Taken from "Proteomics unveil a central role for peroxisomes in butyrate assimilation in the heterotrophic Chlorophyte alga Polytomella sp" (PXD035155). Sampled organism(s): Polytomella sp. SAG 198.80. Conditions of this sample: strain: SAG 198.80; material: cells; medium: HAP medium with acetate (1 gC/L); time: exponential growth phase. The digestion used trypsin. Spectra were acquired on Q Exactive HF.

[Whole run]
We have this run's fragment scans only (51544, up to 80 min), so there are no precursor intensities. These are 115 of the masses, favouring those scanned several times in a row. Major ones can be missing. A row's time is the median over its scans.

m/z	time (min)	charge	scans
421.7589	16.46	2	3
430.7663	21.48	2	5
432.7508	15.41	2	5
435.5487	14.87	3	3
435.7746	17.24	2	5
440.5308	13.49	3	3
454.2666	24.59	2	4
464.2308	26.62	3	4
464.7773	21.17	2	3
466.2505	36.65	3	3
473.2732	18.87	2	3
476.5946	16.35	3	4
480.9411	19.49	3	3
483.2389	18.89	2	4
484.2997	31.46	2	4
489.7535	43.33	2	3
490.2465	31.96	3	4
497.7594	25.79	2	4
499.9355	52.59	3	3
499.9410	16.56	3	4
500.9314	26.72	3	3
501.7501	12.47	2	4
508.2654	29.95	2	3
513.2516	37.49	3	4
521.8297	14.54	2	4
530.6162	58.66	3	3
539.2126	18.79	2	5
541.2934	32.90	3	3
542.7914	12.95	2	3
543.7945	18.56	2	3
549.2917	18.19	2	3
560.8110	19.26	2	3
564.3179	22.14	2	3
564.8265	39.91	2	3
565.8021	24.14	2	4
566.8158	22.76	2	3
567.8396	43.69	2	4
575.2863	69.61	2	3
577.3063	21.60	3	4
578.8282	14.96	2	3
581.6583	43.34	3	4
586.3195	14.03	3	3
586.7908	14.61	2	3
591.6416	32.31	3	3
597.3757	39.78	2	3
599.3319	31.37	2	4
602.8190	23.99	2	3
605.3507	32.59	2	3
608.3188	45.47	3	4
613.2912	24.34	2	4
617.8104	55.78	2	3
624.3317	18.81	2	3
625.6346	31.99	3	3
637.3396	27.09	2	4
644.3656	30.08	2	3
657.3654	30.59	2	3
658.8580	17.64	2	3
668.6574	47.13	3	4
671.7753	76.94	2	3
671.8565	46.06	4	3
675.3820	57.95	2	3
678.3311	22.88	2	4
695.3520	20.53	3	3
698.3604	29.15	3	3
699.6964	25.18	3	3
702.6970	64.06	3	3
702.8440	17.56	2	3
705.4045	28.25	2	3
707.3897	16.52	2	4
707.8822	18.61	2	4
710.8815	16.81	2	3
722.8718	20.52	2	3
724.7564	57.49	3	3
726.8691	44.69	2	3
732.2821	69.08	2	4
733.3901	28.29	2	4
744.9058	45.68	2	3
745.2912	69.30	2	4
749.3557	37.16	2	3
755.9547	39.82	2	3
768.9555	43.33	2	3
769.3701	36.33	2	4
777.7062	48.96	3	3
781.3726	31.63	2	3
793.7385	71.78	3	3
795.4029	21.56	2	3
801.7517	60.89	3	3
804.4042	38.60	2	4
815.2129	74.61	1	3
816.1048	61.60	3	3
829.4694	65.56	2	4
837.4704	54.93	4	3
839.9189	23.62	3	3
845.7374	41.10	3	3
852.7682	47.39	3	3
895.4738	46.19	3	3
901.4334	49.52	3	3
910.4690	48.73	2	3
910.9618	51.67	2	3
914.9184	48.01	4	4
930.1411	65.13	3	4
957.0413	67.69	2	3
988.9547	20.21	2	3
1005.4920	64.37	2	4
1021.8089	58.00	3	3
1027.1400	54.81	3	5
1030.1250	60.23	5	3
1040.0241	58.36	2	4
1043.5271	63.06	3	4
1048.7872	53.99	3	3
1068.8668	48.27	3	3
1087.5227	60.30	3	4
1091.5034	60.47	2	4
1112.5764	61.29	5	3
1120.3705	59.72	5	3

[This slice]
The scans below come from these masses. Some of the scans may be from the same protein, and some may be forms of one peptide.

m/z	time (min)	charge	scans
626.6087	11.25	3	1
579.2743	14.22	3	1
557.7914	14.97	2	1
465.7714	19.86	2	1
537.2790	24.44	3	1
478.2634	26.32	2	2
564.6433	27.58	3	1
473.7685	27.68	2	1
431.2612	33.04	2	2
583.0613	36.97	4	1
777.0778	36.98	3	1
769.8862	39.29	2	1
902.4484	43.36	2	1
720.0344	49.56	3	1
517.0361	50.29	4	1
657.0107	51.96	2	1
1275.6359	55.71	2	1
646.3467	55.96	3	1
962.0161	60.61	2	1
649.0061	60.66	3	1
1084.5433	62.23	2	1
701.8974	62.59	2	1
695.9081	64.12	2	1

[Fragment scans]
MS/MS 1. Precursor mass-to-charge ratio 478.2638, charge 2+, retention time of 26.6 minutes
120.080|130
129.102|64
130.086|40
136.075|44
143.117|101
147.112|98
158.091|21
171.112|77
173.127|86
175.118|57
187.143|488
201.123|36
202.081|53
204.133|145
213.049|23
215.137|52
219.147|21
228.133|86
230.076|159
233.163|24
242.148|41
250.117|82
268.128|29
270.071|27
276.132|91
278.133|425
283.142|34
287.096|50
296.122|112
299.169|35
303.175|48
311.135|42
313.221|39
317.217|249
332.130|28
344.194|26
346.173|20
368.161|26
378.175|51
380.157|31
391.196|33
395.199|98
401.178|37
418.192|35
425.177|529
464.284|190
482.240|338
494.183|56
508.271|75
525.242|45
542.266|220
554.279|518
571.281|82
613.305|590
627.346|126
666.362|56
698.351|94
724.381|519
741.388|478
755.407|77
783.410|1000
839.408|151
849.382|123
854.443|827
Call: TLNYFIGK (99%)
Assigned peaks: 120.080 -> F immonium | 129.102 -> y1-18 | 130.086 -> y1-17 | 136.075 -> Y immonium | 147.112 -> y1 | 187.143 -> a2 | 204.133 -> y2 | 215.137 -> b2 | 317.217 -> y3 | 391.196 -> LNY internal | 425.177 -> NYF internal | 464.284 -> y4 | 627.346 -> y5 | 741.388 -> y6

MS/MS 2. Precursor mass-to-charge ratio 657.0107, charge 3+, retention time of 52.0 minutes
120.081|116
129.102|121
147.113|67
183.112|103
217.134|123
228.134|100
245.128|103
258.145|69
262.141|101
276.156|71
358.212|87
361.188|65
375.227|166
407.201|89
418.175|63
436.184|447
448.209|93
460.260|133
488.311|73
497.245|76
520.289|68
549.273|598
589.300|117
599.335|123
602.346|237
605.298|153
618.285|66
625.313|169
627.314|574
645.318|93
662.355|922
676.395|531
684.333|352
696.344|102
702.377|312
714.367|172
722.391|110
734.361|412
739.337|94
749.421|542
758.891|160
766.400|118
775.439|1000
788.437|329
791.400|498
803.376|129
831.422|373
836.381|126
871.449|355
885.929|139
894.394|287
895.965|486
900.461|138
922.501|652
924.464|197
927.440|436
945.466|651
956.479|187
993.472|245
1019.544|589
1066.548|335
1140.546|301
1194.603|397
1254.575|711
Call: LNPEAHIQW(diox)VFNILDK (85%)
Assigned peaks: 120.081 -> F immonium | 129.102 -> y1-18 | 147.113 -> y1 | 228.134 -> b2 | 262.141 -> y2 | 375.227 -> y3 | 488.311 -> y4 | 589.300 -> y9-17^2 | 602.346 -> y5 | 684.333 -> b11^2 | 714.367 -> y11-17^2 | 749.421 -> y6 | 871.449 -> y14^2 | 1066.548 -> y8 | 1194.603 -> y9

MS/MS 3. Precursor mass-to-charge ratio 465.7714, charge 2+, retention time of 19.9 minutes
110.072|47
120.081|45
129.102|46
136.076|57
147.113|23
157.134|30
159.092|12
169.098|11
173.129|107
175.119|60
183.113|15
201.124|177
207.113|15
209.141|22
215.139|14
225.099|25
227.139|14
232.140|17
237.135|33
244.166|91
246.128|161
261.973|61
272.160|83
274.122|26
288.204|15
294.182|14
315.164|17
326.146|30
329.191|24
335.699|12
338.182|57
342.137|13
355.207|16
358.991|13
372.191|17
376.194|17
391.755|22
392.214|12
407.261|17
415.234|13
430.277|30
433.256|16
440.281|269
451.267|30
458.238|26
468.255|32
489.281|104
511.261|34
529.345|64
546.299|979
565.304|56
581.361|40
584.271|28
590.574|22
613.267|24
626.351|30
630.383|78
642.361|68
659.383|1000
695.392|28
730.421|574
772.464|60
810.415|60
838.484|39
Call: SLAIGGSLGR (99%)
Assigned peaks: 173.129 -> a2 | 175.119 -> y1 | 183.113 -> b2-18 | 201.124 -> b2 | 232.140 -> y2 | 244.166 -> a3 | 272.160 -> b3 | 315.164 -> IGGS internal | 415.234 -> y4-17 | 489.281 -> y5 | 546.299 -> y6 | 642.361 -> y7-17 | 659.383 -> y7 | 730.421 -> y8

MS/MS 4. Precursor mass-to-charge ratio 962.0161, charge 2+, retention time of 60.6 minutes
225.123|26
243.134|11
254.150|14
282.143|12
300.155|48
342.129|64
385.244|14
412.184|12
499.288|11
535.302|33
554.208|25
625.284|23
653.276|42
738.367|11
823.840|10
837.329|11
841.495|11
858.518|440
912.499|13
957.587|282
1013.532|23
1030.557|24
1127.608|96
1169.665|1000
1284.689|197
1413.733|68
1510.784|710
Call: ELGLPEDPDVPLLGFVGR (99%)
Assigned peaks: 225.123 -> b2-18 | 243.134 -> b2 | 282.143 -> b3-18 | 300.155 -> b3 | 342.129 -> PED internal | 535.302 -> y5 | 554.208 -> PEDPD internal | 653.276 -> PEDPDV internal | 841.495 -> y8-17 | 858.518 -> y8 | 957.587 -> y9 | 1169.665 -> y11 | 1284.689 -> y12 | 1413.733 -> y13 | 1510.784 -> y14

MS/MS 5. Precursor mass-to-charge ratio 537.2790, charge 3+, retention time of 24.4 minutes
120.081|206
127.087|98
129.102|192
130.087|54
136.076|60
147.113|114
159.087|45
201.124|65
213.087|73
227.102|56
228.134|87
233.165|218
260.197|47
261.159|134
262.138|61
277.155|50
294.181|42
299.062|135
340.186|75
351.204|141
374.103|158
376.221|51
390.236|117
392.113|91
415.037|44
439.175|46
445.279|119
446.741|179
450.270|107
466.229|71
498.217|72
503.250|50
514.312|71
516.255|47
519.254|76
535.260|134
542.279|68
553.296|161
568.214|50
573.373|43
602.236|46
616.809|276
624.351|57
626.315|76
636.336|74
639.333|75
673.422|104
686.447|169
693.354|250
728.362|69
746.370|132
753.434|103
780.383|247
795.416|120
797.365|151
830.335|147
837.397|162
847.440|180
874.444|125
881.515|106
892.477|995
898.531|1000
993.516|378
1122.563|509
Call: FLVQETPELYKDK (90%)
Assigned peaks: 120.081 -> F immonium | 129.102 -> y1-18 | 130.087 -> y1-17 | 136.076 -> Y immonium | 147.113 -> y1 | 233.165 -> a2 | 261.159 -> b2 | 262.138 -> y2 | 277.155 -> y4^2 | 340.186 -> PEL internal | 390.236 -> y3 | 446.741 -> y7^2 | 503.250 -> PELY internal | 553.296 -> y4 | 616.809 -> y10-18^2 | 746.370 -> PELYKD internal | 795.416 -> y6 | 892.477 -> y7 | 993.516 -> y8 | 1122.563 -> y9
Likely also present: FKPDLGDGSGVADGFK [z=3] - 294.181 -> y2 | 351.204 -> y3 | 466.229 -> y4 | 636.336 -> y6 | 693.354 -> y7 | 780.383 -> y8

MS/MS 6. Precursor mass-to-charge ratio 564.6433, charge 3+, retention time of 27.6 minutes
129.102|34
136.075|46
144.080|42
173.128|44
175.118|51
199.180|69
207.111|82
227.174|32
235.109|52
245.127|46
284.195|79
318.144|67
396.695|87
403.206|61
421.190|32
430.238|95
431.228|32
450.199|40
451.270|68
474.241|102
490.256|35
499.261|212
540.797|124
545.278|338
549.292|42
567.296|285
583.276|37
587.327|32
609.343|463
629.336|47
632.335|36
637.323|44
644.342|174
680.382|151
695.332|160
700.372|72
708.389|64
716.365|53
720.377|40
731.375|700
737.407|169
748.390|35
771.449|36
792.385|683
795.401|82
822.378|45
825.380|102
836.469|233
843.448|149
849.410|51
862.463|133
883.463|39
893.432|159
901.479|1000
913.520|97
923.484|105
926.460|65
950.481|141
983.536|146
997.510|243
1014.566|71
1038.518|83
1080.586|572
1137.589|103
Call: LAQEGLPFVQPHVTR (90%)
Assigned peaks: 175.118 -> y1 | 540.797 -> y9^2 | 609.343 -> y5 | 700.372 -> b13-17^2 | 720.377 -> y6-17 | 737.407 -> y6 | 836.469 -> y7 | 983.536 -> y8 | 1080.586 -> y9

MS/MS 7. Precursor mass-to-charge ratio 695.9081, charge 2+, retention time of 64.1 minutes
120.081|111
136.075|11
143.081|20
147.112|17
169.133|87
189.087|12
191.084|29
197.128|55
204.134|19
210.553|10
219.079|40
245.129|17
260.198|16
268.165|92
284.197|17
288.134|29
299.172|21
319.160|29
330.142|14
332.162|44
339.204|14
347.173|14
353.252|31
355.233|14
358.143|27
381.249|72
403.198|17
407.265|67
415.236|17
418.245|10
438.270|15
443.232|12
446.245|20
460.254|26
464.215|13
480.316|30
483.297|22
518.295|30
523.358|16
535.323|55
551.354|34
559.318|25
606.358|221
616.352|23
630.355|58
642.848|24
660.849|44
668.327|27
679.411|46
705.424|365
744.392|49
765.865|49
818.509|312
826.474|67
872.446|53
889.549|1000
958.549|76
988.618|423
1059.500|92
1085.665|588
Call: ASFPVAIVAQFLK (99%)
Assigned peaks: 120.081 -> F immonium | 147.112 -> y1 | 169.133 -> PV-28 internal | 197.128 -> PV internal | 245.129 -> FP internal | 260.198 -> y2 | 268.165 -> PVA internal | 284.197 -> VAI internal | 288.134 -> b3-18 | 299.172 -> VAQ internal | 332.162 -> SFP internal | 347.173 -> AQF internal | 355.233 -> AIVA internal | 381.249 -> PVAI internal | 403.198 -> b4 | 407.265 -> y3 | 415.236 -> FPVA internal | 460.254 -> AQFL internal | 480.316 -> PVAIV internal | 518.295 -> y4-17 | 535.323 -> y4 | 551.354 -> PVAIVA internal | 606.358 -> y5 | 705.424 -> y6 | 818.509 -> y7 | 889.549 -> y8 | 988.618 -> y9 | 1085.665 -> y10

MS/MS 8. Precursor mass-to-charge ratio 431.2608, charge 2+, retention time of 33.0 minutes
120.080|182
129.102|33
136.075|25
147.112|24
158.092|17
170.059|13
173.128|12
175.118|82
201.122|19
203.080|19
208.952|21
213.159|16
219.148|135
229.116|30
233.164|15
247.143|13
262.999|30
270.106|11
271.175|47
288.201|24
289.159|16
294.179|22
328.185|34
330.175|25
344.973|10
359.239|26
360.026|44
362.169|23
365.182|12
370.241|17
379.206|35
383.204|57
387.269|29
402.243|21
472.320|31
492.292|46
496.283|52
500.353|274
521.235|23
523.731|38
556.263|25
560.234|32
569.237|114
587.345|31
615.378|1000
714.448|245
Call: FVDLVLR (99%)
Assigned peaks: 120.080 -> F immonium | 158.092 -> y1-17 | 175.118 -> y1 | 201.122 -> DL-28 internal | 213.159 -> LV internal | 219.148 -> a2 | 229.116 -> DL internal | 247.143 -> b2 | 271.175 -> y2-17 | 288.201 -> y2 | 328.185 -> VDL internal | 362.169 -> b3 | 370.241 -> y3-17 | 387.269 -> y3 | 500.353 -> y4 | 615.378 -> y5 | 714.448 -> y6

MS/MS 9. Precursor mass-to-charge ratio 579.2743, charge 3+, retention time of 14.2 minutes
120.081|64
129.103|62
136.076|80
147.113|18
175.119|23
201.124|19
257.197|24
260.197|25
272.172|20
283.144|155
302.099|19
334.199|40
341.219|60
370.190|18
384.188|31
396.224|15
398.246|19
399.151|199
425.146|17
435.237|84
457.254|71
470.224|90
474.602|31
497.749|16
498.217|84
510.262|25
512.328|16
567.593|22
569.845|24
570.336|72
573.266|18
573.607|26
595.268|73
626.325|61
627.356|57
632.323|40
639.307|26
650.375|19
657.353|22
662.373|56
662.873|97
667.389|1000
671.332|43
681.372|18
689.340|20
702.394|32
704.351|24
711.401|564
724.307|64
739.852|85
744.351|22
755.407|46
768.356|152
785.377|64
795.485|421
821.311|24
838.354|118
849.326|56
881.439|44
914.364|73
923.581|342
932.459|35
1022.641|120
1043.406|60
Call: QELREEINEC(cam)PYR (99%)
Assigned peaks: 136.076 -> Y immonium | 175.119 -> y1 | 384.188 -> b6-18^2 | 435.237 -> y3 | 497.749 -> b8-18^2 | 510.262 -> b4-17 | 573.266 -> precursor-18^3 | 573.607 -> precursor-17^3 | 595.268 -> y4 | 639.307 -> b5-17 | 724.307 -> y5 | 739.852 -> y11^2 | 768.356 -> b6-17 | 785.377 -> b6 | 838.354 -> y6 | 881.439 -> b7-17

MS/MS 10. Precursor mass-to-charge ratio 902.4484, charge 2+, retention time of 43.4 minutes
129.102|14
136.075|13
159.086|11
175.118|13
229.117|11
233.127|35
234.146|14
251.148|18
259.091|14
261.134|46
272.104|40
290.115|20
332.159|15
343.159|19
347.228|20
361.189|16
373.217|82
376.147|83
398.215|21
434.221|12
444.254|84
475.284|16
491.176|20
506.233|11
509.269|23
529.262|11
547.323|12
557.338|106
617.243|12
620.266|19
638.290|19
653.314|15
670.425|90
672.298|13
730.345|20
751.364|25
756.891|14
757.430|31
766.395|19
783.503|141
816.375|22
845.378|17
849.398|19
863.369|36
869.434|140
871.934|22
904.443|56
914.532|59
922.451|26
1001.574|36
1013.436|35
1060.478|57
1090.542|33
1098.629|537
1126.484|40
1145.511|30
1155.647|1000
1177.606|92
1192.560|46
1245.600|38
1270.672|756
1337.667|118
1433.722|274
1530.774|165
Call: DLNASHLDM(ox)LESILSK via the M+2 peak (60%)
Assigned peaks: 129.102 -> y1-18 | 229.117 -> b2 | 234.146 -> y2 | 343.159 -> b3 | 347.228 -> y3 | 638.290 -> b6 | 751.364 -> b7 | 1013.436 -> b9

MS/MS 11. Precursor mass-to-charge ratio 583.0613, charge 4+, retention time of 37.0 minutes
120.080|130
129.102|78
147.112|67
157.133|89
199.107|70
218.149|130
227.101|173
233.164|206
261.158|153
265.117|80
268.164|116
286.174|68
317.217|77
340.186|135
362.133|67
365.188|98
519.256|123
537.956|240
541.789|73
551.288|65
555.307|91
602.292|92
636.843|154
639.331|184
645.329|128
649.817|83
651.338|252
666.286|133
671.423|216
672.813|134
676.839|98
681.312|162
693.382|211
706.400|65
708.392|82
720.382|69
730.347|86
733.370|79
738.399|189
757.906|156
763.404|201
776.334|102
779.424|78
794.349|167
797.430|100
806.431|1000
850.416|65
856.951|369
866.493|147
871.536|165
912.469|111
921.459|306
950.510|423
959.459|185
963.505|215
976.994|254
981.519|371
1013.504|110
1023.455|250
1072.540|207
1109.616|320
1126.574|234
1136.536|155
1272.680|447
Relative to scan 5, the neutral mass is about 719.40 Da heavier. Shared peaks include that scan's b2 and y1. Shifted by that mass, divided by the ion's charge: that scan's y2 to 981.519 (y8 here), y3 to 1109.616 (y9 here), y4 to 1272.680 (y10 here), y4^2 to 636.843 (y10^2 here), y7^2 to 806.431 (y13^2 here).
Call: FLVQETPELYKDKVESYIK (99%)
Assigned peaks: 120.080 -> F immonium | 129.102 -> y1-18 | 147.112 -> y1 | 199.107 -> TP internal | 227.101 -> PE internal | 233.164 -> a2 | 261.158 -> b2 | 340.186 -> PEL internal | 537.956 -> y13^3 | 555.307 -> y9^2 | 636.843 -> y10^2 | 639.331 -> y5 | 693.382 -> y11^2 | 720.382 -> y6-18 | 738.399 -> y6 | 757.906 -> y12^2 | 797.430 -> y13-18^2 | 806.431 -> y13^2 | 856.951 -> y14^2 | 866.493 -> y7 | 912.469 -> y15-18^2 | 963.505 -> y8-18 | 976.994 -> y16-17^2 | 981.519 -> y8 | 1109.616 -> y9 | 1272.680 -> y10

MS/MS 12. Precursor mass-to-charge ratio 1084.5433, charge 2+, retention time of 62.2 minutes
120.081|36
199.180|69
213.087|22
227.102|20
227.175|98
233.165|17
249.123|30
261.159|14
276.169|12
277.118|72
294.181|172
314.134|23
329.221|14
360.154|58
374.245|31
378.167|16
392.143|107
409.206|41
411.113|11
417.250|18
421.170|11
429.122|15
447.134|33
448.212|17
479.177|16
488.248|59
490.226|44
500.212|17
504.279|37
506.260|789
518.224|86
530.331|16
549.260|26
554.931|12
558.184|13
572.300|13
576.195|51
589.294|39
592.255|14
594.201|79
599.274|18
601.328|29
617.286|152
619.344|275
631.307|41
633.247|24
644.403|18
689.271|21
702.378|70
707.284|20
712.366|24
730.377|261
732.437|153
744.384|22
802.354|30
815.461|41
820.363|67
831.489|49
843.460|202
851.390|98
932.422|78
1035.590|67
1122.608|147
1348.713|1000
Call: ILFEDSDPESGFVLLPDFK (99%)
Assigned peaks: 120.081 -> F immonium | 199.180 -> a2 | 213.087 -> DP internal | 227.102 -> PE internal | 227.175 -> b2 | 233.165 -> LF-28 internal | 249.123 -> FE-28 internal | 261.159 -> LF internal | 276.169 -> y2-18 | 277.118 -> FE internal | 294.181 -> y2 | 314.134 -> PES internal | 360.154 -> PDF internal | 374.245 -> b3 | 392.143 -> FED internal | 409.206 -> y3 | 417.250 -> GFVL internal | 421.170 -> ESGF internal | 447.134 -> EDSD internal | 479.177 -> FEDS internal | 488.248 -> y4-18 | 506.260 -> y4 | 518.224 -> PESGF internal | 601.328 -> y5-18 | 619.344 -> y5 | 732.437 -> y6 | 802.354 -> b7-18 | 820.363 -> b7 | 831.489 -> y7 | 1035.590 -> y9 | 1122.608 -> y10 | 1348.713 -> y12

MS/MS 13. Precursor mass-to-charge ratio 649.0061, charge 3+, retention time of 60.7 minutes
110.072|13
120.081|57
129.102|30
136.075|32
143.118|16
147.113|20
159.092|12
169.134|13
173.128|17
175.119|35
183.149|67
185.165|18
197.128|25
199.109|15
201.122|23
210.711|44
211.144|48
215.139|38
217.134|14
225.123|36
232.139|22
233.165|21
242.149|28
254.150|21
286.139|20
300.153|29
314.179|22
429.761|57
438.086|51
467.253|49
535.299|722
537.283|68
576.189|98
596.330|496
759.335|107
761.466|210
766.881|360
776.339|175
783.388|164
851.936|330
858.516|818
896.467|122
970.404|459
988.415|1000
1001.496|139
Relative to scan 4, the neutral mass is about 21.98 Da heavier. The peaks in common include that scan's b3, y5 and y8.
Call: ELGLPEDPDVPLLGFVGR plus a sodium ion in place of a proton (+21.982 Da), site not determined (90%)
Assigned peaks: 120.081 -> F immonium | 169.134 -> VP-28 internal | 175.119 -> y1 | 183.149 -> LP-28 internal | 197.128 -> VP internal | 211.144 -> LP internal | 215.139 -> a2 | 225.123 -> b2-18 | 232.139 -> y2 | 300.153 -> b3 | 314.179 -> y3-17 | 429.761 -> y8^2 | 535.299 -> y5 | 576.189 -> PEDPD(na) internal | 596.330 -> y11^2 | 761.466 -> y7 | 766.881 -> y14^2 | 851.936 -> y16^2 | 858.516 -> y8 | 970.404 -> b9-18 | 988.415 -> b9

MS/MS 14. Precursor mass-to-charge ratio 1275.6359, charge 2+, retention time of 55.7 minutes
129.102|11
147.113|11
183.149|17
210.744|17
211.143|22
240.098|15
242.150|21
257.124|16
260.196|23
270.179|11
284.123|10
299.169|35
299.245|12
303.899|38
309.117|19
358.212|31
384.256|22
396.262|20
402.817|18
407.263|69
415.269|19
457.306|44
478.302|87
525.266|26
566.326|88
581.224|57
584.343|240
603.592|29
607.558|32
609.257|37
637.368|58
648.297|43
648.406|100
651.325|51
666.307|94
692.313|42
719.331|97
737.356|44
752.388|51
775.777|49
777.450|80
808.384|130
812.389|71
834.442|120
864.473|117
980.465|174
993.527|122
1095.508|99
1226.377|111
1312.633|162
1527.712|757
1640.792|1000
Call: LQGIVNGIDTQEWNPMTDEFLK via the M+2 peak (45%); alternatively LQGIVNGIDTQEWN(deam)PMTDEFLK via the M+1 peak (35%); alternatively LQGIVN(deam)GIDTQEWNPMTDEFLK via the M+1 peak (5%)
Deamidation and a 13C precursor both add about 1 Da.
Assigned peaks (top candidate): 129.102 -> y1-18 | 147.113 -> y1 | 242.150 -> b2 | 260.196 -> y2 | 299.169 -> b3 | 407.263 -> y3 | 651.325 -> y5 | 752.388 -> y6 | 777.450 -> b8-18 | 980.465 -> y8 | 993.527 -> b10-18

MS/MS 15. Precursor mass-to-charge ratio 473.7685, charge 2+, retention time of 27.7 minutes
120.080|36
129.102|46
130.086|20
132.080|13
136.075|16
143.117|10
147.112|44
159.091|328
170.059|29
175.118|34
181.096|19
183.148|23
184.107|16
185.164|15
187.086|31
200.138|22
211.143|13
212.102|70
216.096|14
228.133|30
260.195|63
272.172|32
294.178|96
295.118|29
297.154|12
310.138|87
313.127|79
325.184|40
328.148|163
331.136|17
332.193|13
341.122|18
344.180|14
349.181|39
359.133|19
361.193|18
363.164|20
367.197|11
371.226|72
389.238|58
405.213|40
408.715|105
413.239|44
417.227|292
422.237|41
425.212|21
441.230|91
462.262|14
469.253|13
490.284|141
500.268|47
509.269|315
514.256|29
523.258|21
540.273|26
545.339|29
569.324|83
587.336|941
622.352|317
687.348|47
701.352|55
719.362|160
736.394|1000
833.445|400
Call: LPNLSQFK (99%)
Assigned peaks: 120.080 -> F immonium | 129.102 -> y1-18 | 130.086 -> y1-17 | 147.112 -> y1 | 183.148 -> a2 | 184.107 -> PN-28 internal | 200.138 -> NL-28 internal | 211.143 -> b2 | 212.102 -> PN internal | 216.096 -> SQ internal | 228.133 -> NL internal | 294.178 -> y2 | 325.184 -> b3 | 363.164 -> SQF internal | 405.213 -> y3-17 | 408.715 -> y7-17^2 | 417.227 -> y7^2 | 422.237 -> y3 | 509.269 -> y4 | 540.273 -> PNLSQ internal | 622.352 -> y5 | 719.362 -> y6-17 | 736.394 -> y6 | 833.445 -> y7

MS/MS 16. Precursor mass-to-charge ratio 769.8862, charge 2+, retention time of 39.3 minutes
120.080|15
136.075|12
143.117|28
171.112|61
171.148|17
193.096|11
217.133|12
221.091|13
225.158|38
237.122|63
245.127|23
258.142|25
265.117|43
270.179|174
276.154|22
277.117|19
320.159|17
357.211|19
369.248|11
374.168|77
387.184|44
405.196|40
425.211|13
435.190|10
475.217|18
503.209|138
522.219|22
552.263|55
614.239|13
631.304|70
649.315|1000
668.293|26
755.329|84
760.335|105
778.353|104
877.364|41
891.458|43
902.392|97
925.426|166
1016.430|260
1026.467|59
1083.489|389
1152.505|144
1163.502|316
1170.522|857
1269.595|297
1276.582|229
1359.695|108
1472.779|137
Call: GLVVSGTFEPFEEK (99%)
Assigned peaks: 120.080 -> F immonium | 143.117 -> a2 | 171.112 -> b2 | 217.133 -> PF-28 internal | 245.127 -> PF internal | 258.142 -> y2-18 | 270.179 -> b3 | 276.154 -> y2 | 277.117 -> FE internal | 369.248 -> b4 | 374.168 -> FEP internal | 387.184 -> y3-18 | 405.196 -> y3 | 475.217 -> TFEP internal | 503.209 -> EPFE internal | 552.263 -> y4 | 631.304 -> y5-18 | 649.315 -> y5 | 778.353 -> y6 | 925.426 -> y7 | 1026.467 -> y8 | 1083.489 -> y9 | 1152.505 -> y10-18 | 1170.522 -> y10 | 1269.595 -> y11

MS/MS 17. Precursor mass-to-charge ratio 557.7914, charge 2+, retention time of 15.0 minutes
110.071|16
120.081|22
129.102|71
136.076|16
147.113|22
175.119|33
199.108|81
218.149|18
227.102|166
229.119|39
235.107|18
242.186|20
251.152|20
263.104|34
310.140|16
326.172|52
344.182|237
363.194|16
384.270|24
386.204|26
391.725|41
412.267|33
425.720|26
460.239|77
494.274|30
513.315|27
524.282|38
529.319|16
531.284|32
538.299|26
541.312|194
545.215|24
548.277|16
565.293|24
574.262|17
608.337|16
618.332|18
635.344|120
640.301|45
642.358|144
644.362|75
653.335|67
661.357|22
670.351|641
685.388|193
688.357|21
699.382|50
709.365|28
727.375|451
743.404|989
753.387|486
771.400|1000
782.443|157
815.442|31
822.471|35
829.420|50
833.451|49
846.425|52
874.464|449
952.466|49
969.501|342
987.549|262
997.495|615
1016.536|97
Call: RVGVEETPEV (99%)
Assigned peaks: 199.108 -> TP internal | 227.102 -> PE internal | 229.119 -> y2-18 | 326.172 -> y3-18 | 344.182 -> y3 | 384.270 -> a4 | 386.204 -> b7^2 | 412.267 -> b4 | 513.315 -> a5 | 524.282 -> b5-17 | 541.312 -> b5 | 642.358 -> a6 | 670.351 -> b6 | 743.404 -> a7 | 753.387 -> b7-18 | 771.400 -> b7 | 969.501 -> a9 | 997.495 -> b9

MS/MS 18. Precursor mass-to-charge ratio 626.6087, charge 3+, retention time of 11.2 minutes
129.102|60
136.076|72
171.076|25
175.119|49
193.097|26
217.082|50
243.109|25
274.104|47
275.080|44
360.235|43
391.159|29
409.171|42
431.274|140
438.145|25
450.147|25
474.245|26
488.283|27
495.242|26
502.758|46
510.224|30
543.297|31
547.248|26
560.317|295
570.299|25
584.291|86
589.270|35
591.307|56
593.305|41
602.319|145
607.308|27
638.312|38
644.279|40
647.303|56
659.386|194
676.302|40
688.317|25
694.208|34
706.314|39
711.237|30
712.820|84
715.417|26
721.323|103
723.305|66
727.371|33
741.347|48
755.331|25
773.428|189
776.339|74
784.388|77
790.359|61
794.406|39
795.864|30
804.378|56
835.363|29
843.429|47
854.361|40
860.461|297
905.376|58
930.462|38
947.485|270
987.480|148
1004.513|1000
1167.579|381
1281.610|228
Call: TDGYC(cam)NYGSSNVEAGKR (99%)
Assigned peaks: 136.076 -> Y immonium | 175.119 -> y1 | 217.082 -> b2 | 274.104 -> b3 | 275.080 -> C(cam)N internal | 360.235 -> y3 | 431.274 -> y4 | 438.145 -> YC(cam)N internal | 474.245 -> y9^2 | 502.758 -> y10^2 | 543.297 -> y5-17 | 560.317 -> y5 | 584.291 -> y11^2 | 659.386 -> y6 | 694.208 -> b6-17 | 711.237 -> b6 | 712.820 -> y13-17^2 | 721.323 -> y13^2 | 773.428 -> y7 | 843.429 -> y8-17 | 860.461 -> y8 | 930.462 -> y9-17 | 947.485 -> y9 | 987.480 -> y10-17 | 1004.513 -> y10 | 1167.579 -> y11 | 1281.610 -> y12

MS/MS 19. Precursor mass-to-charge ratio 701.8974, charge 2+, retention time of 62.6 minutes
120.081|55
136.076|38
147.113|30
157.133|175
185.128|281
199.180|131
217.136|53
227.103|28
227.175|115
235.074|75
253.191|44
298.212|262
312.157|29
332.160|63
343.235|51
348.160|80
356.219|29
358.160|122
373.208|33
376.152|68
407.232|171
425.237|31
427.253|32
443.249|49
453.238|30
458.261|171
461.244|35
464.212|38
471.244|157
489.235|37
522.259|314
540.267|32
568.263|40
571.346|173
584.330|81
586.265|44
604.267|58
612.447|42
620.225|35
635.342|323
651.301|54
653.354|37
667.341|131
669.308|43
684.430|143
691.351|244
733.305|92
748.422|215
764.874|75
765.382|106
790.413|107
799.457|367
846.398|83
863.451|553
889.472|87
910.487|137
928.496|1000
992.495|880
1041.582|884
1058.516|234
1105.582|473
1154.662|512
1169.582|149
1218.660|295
Call: AILLEDIIDM(ox)IK (99%)
Assigned peaks: 147.113 -> y1 | 157.133 -> a2 | 185.128 -> b2 | 298.212 -> b3 | 343.235 -> y3-64 | 356.219 -> LLE internal | 358.160 -> LED internal | 376.152 -> IDM(ox) internal | 407.232 -> y3 | 458.261 -> y4-64 | 471.244 -> LLED internal | 489.235 -> IIDM(ox) internal | 522.259 -> y4 | 571.346 -> y5-64 | 635.342 -> y5 | 684.430 -> y6-64 | 748.422 -> y6 | 799.457 -> y7-64 | 863.451 -> y7 | 928.496 -> y8-64 | 992.495 -> y8 | 1041.582 -> y9-64 | 1105.582 -> y9 | 1154.662 -> y10-64 | 1218.660 -> y10

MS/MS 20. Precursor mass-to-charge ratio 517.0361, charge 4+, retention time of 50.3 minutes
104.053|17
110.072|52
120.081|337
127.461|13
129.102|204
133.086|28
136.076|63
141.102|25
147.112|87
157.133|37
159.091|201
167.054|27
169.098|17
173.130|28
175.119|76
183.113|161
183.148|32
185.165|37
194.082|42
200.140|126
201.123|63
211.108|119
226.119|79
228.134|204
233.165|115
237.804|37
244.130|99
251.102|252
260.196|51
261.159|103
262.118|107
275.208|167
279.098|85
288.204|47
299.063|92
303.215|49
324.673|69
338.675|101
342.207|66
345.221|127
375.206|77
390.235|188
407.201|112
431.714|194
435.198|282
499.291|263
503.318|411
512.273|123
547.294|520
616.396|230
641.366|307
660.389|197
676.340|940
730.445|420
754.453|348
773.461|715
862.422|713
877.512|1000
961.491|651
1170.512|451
Call: LNPEAHIQWVFNILDKK (99%)
Assigned peaks: 110.072 -> H immonium | 120.081 -> F immonium | 129.102 -> y1-18 | 147.112 -> y1 | 159.091 -> W immonium | 200.140 -> a2 | 211.108 -> b2-17 | 228.134 -> b2 | 275.208 -> y2 | 390.235 -> y3 | 435.198 -> PEAH internal | 503.318 -> y4 | 616.396 -> y5 | 676.340 -> PEAHIQ internal | 730.445 -> y6 | 877.512 -> y7

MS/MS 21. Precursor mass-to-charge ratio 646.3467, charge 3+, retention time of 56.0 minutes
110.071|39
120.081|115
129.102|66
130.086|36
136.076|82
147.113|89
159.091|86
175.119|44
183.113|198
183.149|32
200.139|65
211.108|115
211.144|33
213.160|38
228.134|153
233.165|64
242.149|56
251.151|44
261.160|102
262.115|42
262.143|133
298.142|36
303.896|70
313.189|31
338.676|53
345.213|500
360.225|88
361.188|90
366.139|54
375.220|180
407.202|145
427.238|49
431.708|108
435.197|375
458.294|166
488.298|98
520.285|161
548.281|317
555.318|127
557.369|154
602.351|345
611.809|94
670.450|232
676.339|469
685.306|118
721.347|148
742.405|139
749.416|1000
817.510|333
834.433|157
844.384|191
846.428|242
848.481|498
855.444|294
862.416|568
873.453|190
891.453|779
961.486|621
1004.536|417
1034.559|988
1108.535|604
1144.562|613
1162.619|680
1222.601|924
Against scan 2, the neutral mass is about 31.99 Da lighter. Recurring here: scan 2's b2, y1, y2, y3, y5 and y6. Moved by the same mass, divided by the ion's charge: that scan's y8 to 1034.559, y9 to 1162.619, y14^2 to 855.444.
Call: LNPEAHIQWVFNILDK (99%)
Assigned peaks: 110.071 -> H immonium | 120.081 -> F immonium | 129.102 -> y1-18 | 130.086 -> y1-17 | 147.113 -> y1 | 159.091 -> W immonium | 200.139 -> a2 | 211.108 -> b2-17 | 228.134 -> b2 | 262.143 -> y2 | 361.188 -> VFN internal | 375.220 -> y3 | 435.197 -> PEAH internal | 488.298 -> y4 | 548.281 -> PEAHI internal | 602.351 -> y5 | 676.339 -> PEAHIQ internal | 742.405 -> y12^2 | 749.416 -> y6 | 846.428 -> y14-18^2 | 848.481 -> y7 | 855.444 -> y14^2 | 1034.559 -> y8 | 1162.619 -> y9

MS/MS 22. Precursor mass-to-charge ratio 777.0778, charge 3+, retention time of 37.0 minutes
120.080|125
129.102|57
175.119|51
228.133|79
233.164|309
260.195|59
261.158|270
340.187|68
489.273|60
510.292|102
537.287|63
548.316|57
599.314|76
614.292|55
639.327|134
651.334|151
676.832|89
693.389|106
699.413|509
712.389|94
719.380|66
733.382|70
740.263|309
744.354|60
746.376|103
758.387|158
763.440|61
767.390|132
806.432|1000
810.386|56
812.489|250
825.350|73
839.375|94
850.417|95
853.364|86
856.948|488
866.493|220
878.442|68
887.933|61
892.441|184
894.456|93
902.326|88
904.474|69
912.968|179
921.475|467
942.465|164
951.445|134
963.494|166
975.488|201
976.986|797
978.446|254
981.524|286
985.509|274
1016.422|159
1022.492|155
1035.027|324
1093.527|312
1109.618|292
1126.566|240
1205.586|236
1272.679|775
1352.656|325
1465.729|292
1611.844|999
The same neutral mass as scan 11, at another charge and at about the same time. Shared peaks include scan 11's y5, y7, y8, y9, y10, y11^2, y13^2 and y14^2.
Call: FLVQETPELYKDKVESYIK (99%)
Assigned peaks: 120.080 -> F immonium | 129.102 -> y1-18 | 228.133 -> VQ internal | 233.164 -> a2 | 260.195 -> y2 | 261.158 -> b2 | 340.187 -> PEL internal | 510.292 -> y4 | 599.314 -> b5-18 | 639.327 -> y5 | 693.389 -> y11^2 | 806.432 -> y13^2 | 856.948 -> y14^2 | 866.493 -> y7 | 912.968 -> y15-17^2 | 921.475 -> y15^2 | 963.494 -> y8-18 | 976.986 -> y16-17^2 | 981.524 -> y8 | 985.509 -> y16^2 | 1035.027 -> y17^2 | 1109.618 -> y9 | 1272.679 -> y10 | 1611.844 -> y13

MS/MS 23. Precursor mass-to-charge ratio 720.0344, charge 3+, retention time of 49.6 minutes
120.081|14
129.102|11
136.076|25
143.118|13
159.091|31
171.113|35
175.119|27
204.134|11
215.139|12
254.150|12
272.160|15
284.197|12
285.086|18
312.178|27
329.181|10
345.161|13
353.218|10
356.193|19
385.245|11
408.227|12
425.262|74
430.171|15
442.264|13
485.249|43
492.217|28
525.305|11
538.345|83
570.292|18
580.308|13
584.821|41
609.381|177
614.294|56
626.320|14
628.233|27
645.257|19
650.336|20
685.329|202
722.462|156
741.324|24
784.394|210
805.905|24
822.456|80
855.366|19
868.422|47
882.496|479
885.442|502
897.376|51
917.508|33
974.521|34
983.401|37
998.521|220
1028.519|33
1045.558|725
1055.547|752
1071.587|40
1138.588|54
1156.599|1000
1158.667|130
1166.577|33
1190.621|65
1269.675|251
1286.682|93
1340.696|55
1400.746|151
Call: WDQSQLNQLYC(cam)LAIIHR (99%)
Assigned peaks: 136.076 -> Y immonium | 159.091 -> W immonium | 175.119 -> y1 | 312.178 -> y2 | 329.181 -> SQL internal | 356.193 -> QLN internal | 425.262 -> y3 | 430.171 -> b3 | 538.345 -> y4 | 609.381 -> y5 | 628.233 -> b5-17 | 645.257 -> b5 | 722.462 -> y6 | 741.324 -> b6-17 | 855.366 -> b7-17 | 882.496 -> y7 | 1045.558 -> y8 | 1269.675 -> y10-17 | 1400.746 -> y11

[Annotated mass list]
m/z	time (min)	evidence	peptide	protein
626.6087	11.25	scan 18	TDGYC(cam)NYGSSNVEAGKR	Starch synthase, chloroplastic/amyloplastic (A0A7S0YPD4)
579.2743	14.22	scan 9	QELREEINEC(cam)PYR	Uncharacterized protein (A0A7S0UX55)
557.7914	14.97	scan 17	RVGVEETPEV	m7GpppX diphosphatase (A0A7S0YF63)
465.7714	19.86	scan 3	SLAIGGSLGR	Uncharacterized protein (A0A7S0UX55)
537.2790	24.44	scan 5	FLVQETPELYKDK	m7GpppX diphosphatase (A0A7S0YF63)
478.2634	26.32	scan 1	TLNYFIGK	m7GpppX diphosphatase (A0A7S0YF63)
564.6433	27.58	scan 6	LAQEGLPFVQPHVTR	Uncharacterized protein (A0A7S0UX55)
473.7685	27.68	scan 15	LPNLSQFK	m7GpppX diphosphatase (A0A7S0YF63)
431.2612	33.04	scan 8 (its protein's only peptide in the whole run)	FVDLVLR	Uncharacterized protein (A0A7S0YA51) (rests on one peptide)
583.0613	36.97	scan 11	FLVQETPELYKDKVESYIK	m7GpppX diphosphatase (A0A7S0YF63)
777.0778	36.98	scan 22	FLVQETPELYKDKVESYIK	m7GpppX diphosphatase (A0A7S0YF63)
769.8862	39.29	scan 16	GLVVSGTFEPFEEK	m7GpppX diphosphatase (A0A7S0YF63)
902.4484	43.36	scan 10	DLNASHLDM(ox)LESILSK via the M+2 peak (uncertain)	m7GpppX diphosphatase (A0A7S0YF63), if the peptide is right
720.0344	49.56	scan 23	WDQSQLNQLYC(cam)LAIIHR	m7GpppX diphosphatase (A0A7S0YF63)
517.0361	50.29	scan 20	LNPEAHIQWVFNILDKK	m7GpppX diphosphatase (A0A7S0YF63)
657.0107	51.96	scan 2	LNPEAHIQW(diox)VFNILDK	m7GpppX diphosphatase (A0A7S0YF63)
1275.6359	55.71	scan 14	LQGIVNGIDTQEWNPMTDEFLK via the M+2 peak (uncertain)	Starch synthase, chloroplastic/amyloplastic (A0A7S0YPD4)
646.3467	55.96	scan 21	LNPEAHIQWVFNILDK	m7GpppX diphosphatase (A0A7S0YF63)
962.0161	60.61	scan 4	ELGLPEDPDVPLLGFVGR	Starch synthase, chloroplastic/amyloplastic (A0A7S0YPD4)
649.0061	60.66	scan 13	ELGLPEDPDVPLLGFVGR plus a sodium ion in place of a proton (+21.982 Da), site not determined	Starch synthase, chloroplastic/amyloplastic (A0A7S0YPD4)
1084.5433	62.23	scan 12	ILFEDSDPESGFVLLPDFK	m7GpppX diphosphatase (A0A7S0YF63)
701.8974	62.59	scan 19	AILLEDIIDM(ox)IK	m7GpppX diphosphatase (A0A7S0YF63)
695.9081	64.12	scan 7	ASFPVAIVAQFLK	Uncharacterized protein (A0A7S0UX55)

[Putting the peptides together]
- Scans 1, 2, 5, 11, 12, 15, 16, 17, 19, 20, 21, 22 and 23: 11 peptides of m7GpppX diphosphatase (PPAR00522_LOCUS9338, A0A7S0YF63, Polytomella parva). These scans cover residues 15-22, 35-48, 118-153, 159-194, 265-276, 287-294 and 301-310 of its 310 residues. Scan 10 may belong here too.
- Scans 3, 6, 7 and 9: 4 peptides of Uncharacterized protein (PPAR00522_LOCUS5035, A0A7S0UX55, Polytomella parva). These scans cover residues 158-185, 188-200 and 203-212 of its 389 residues.
- Scans 4, 13, 14 and 18: 3 peptides of Starch synthase, chloroplastic/amyloplastic (PPAR00522_LOCUS18337, A0A7S0YPD4, Polytomella parva). These scans cover residues 407-445 and 454-471 of its 649 residues.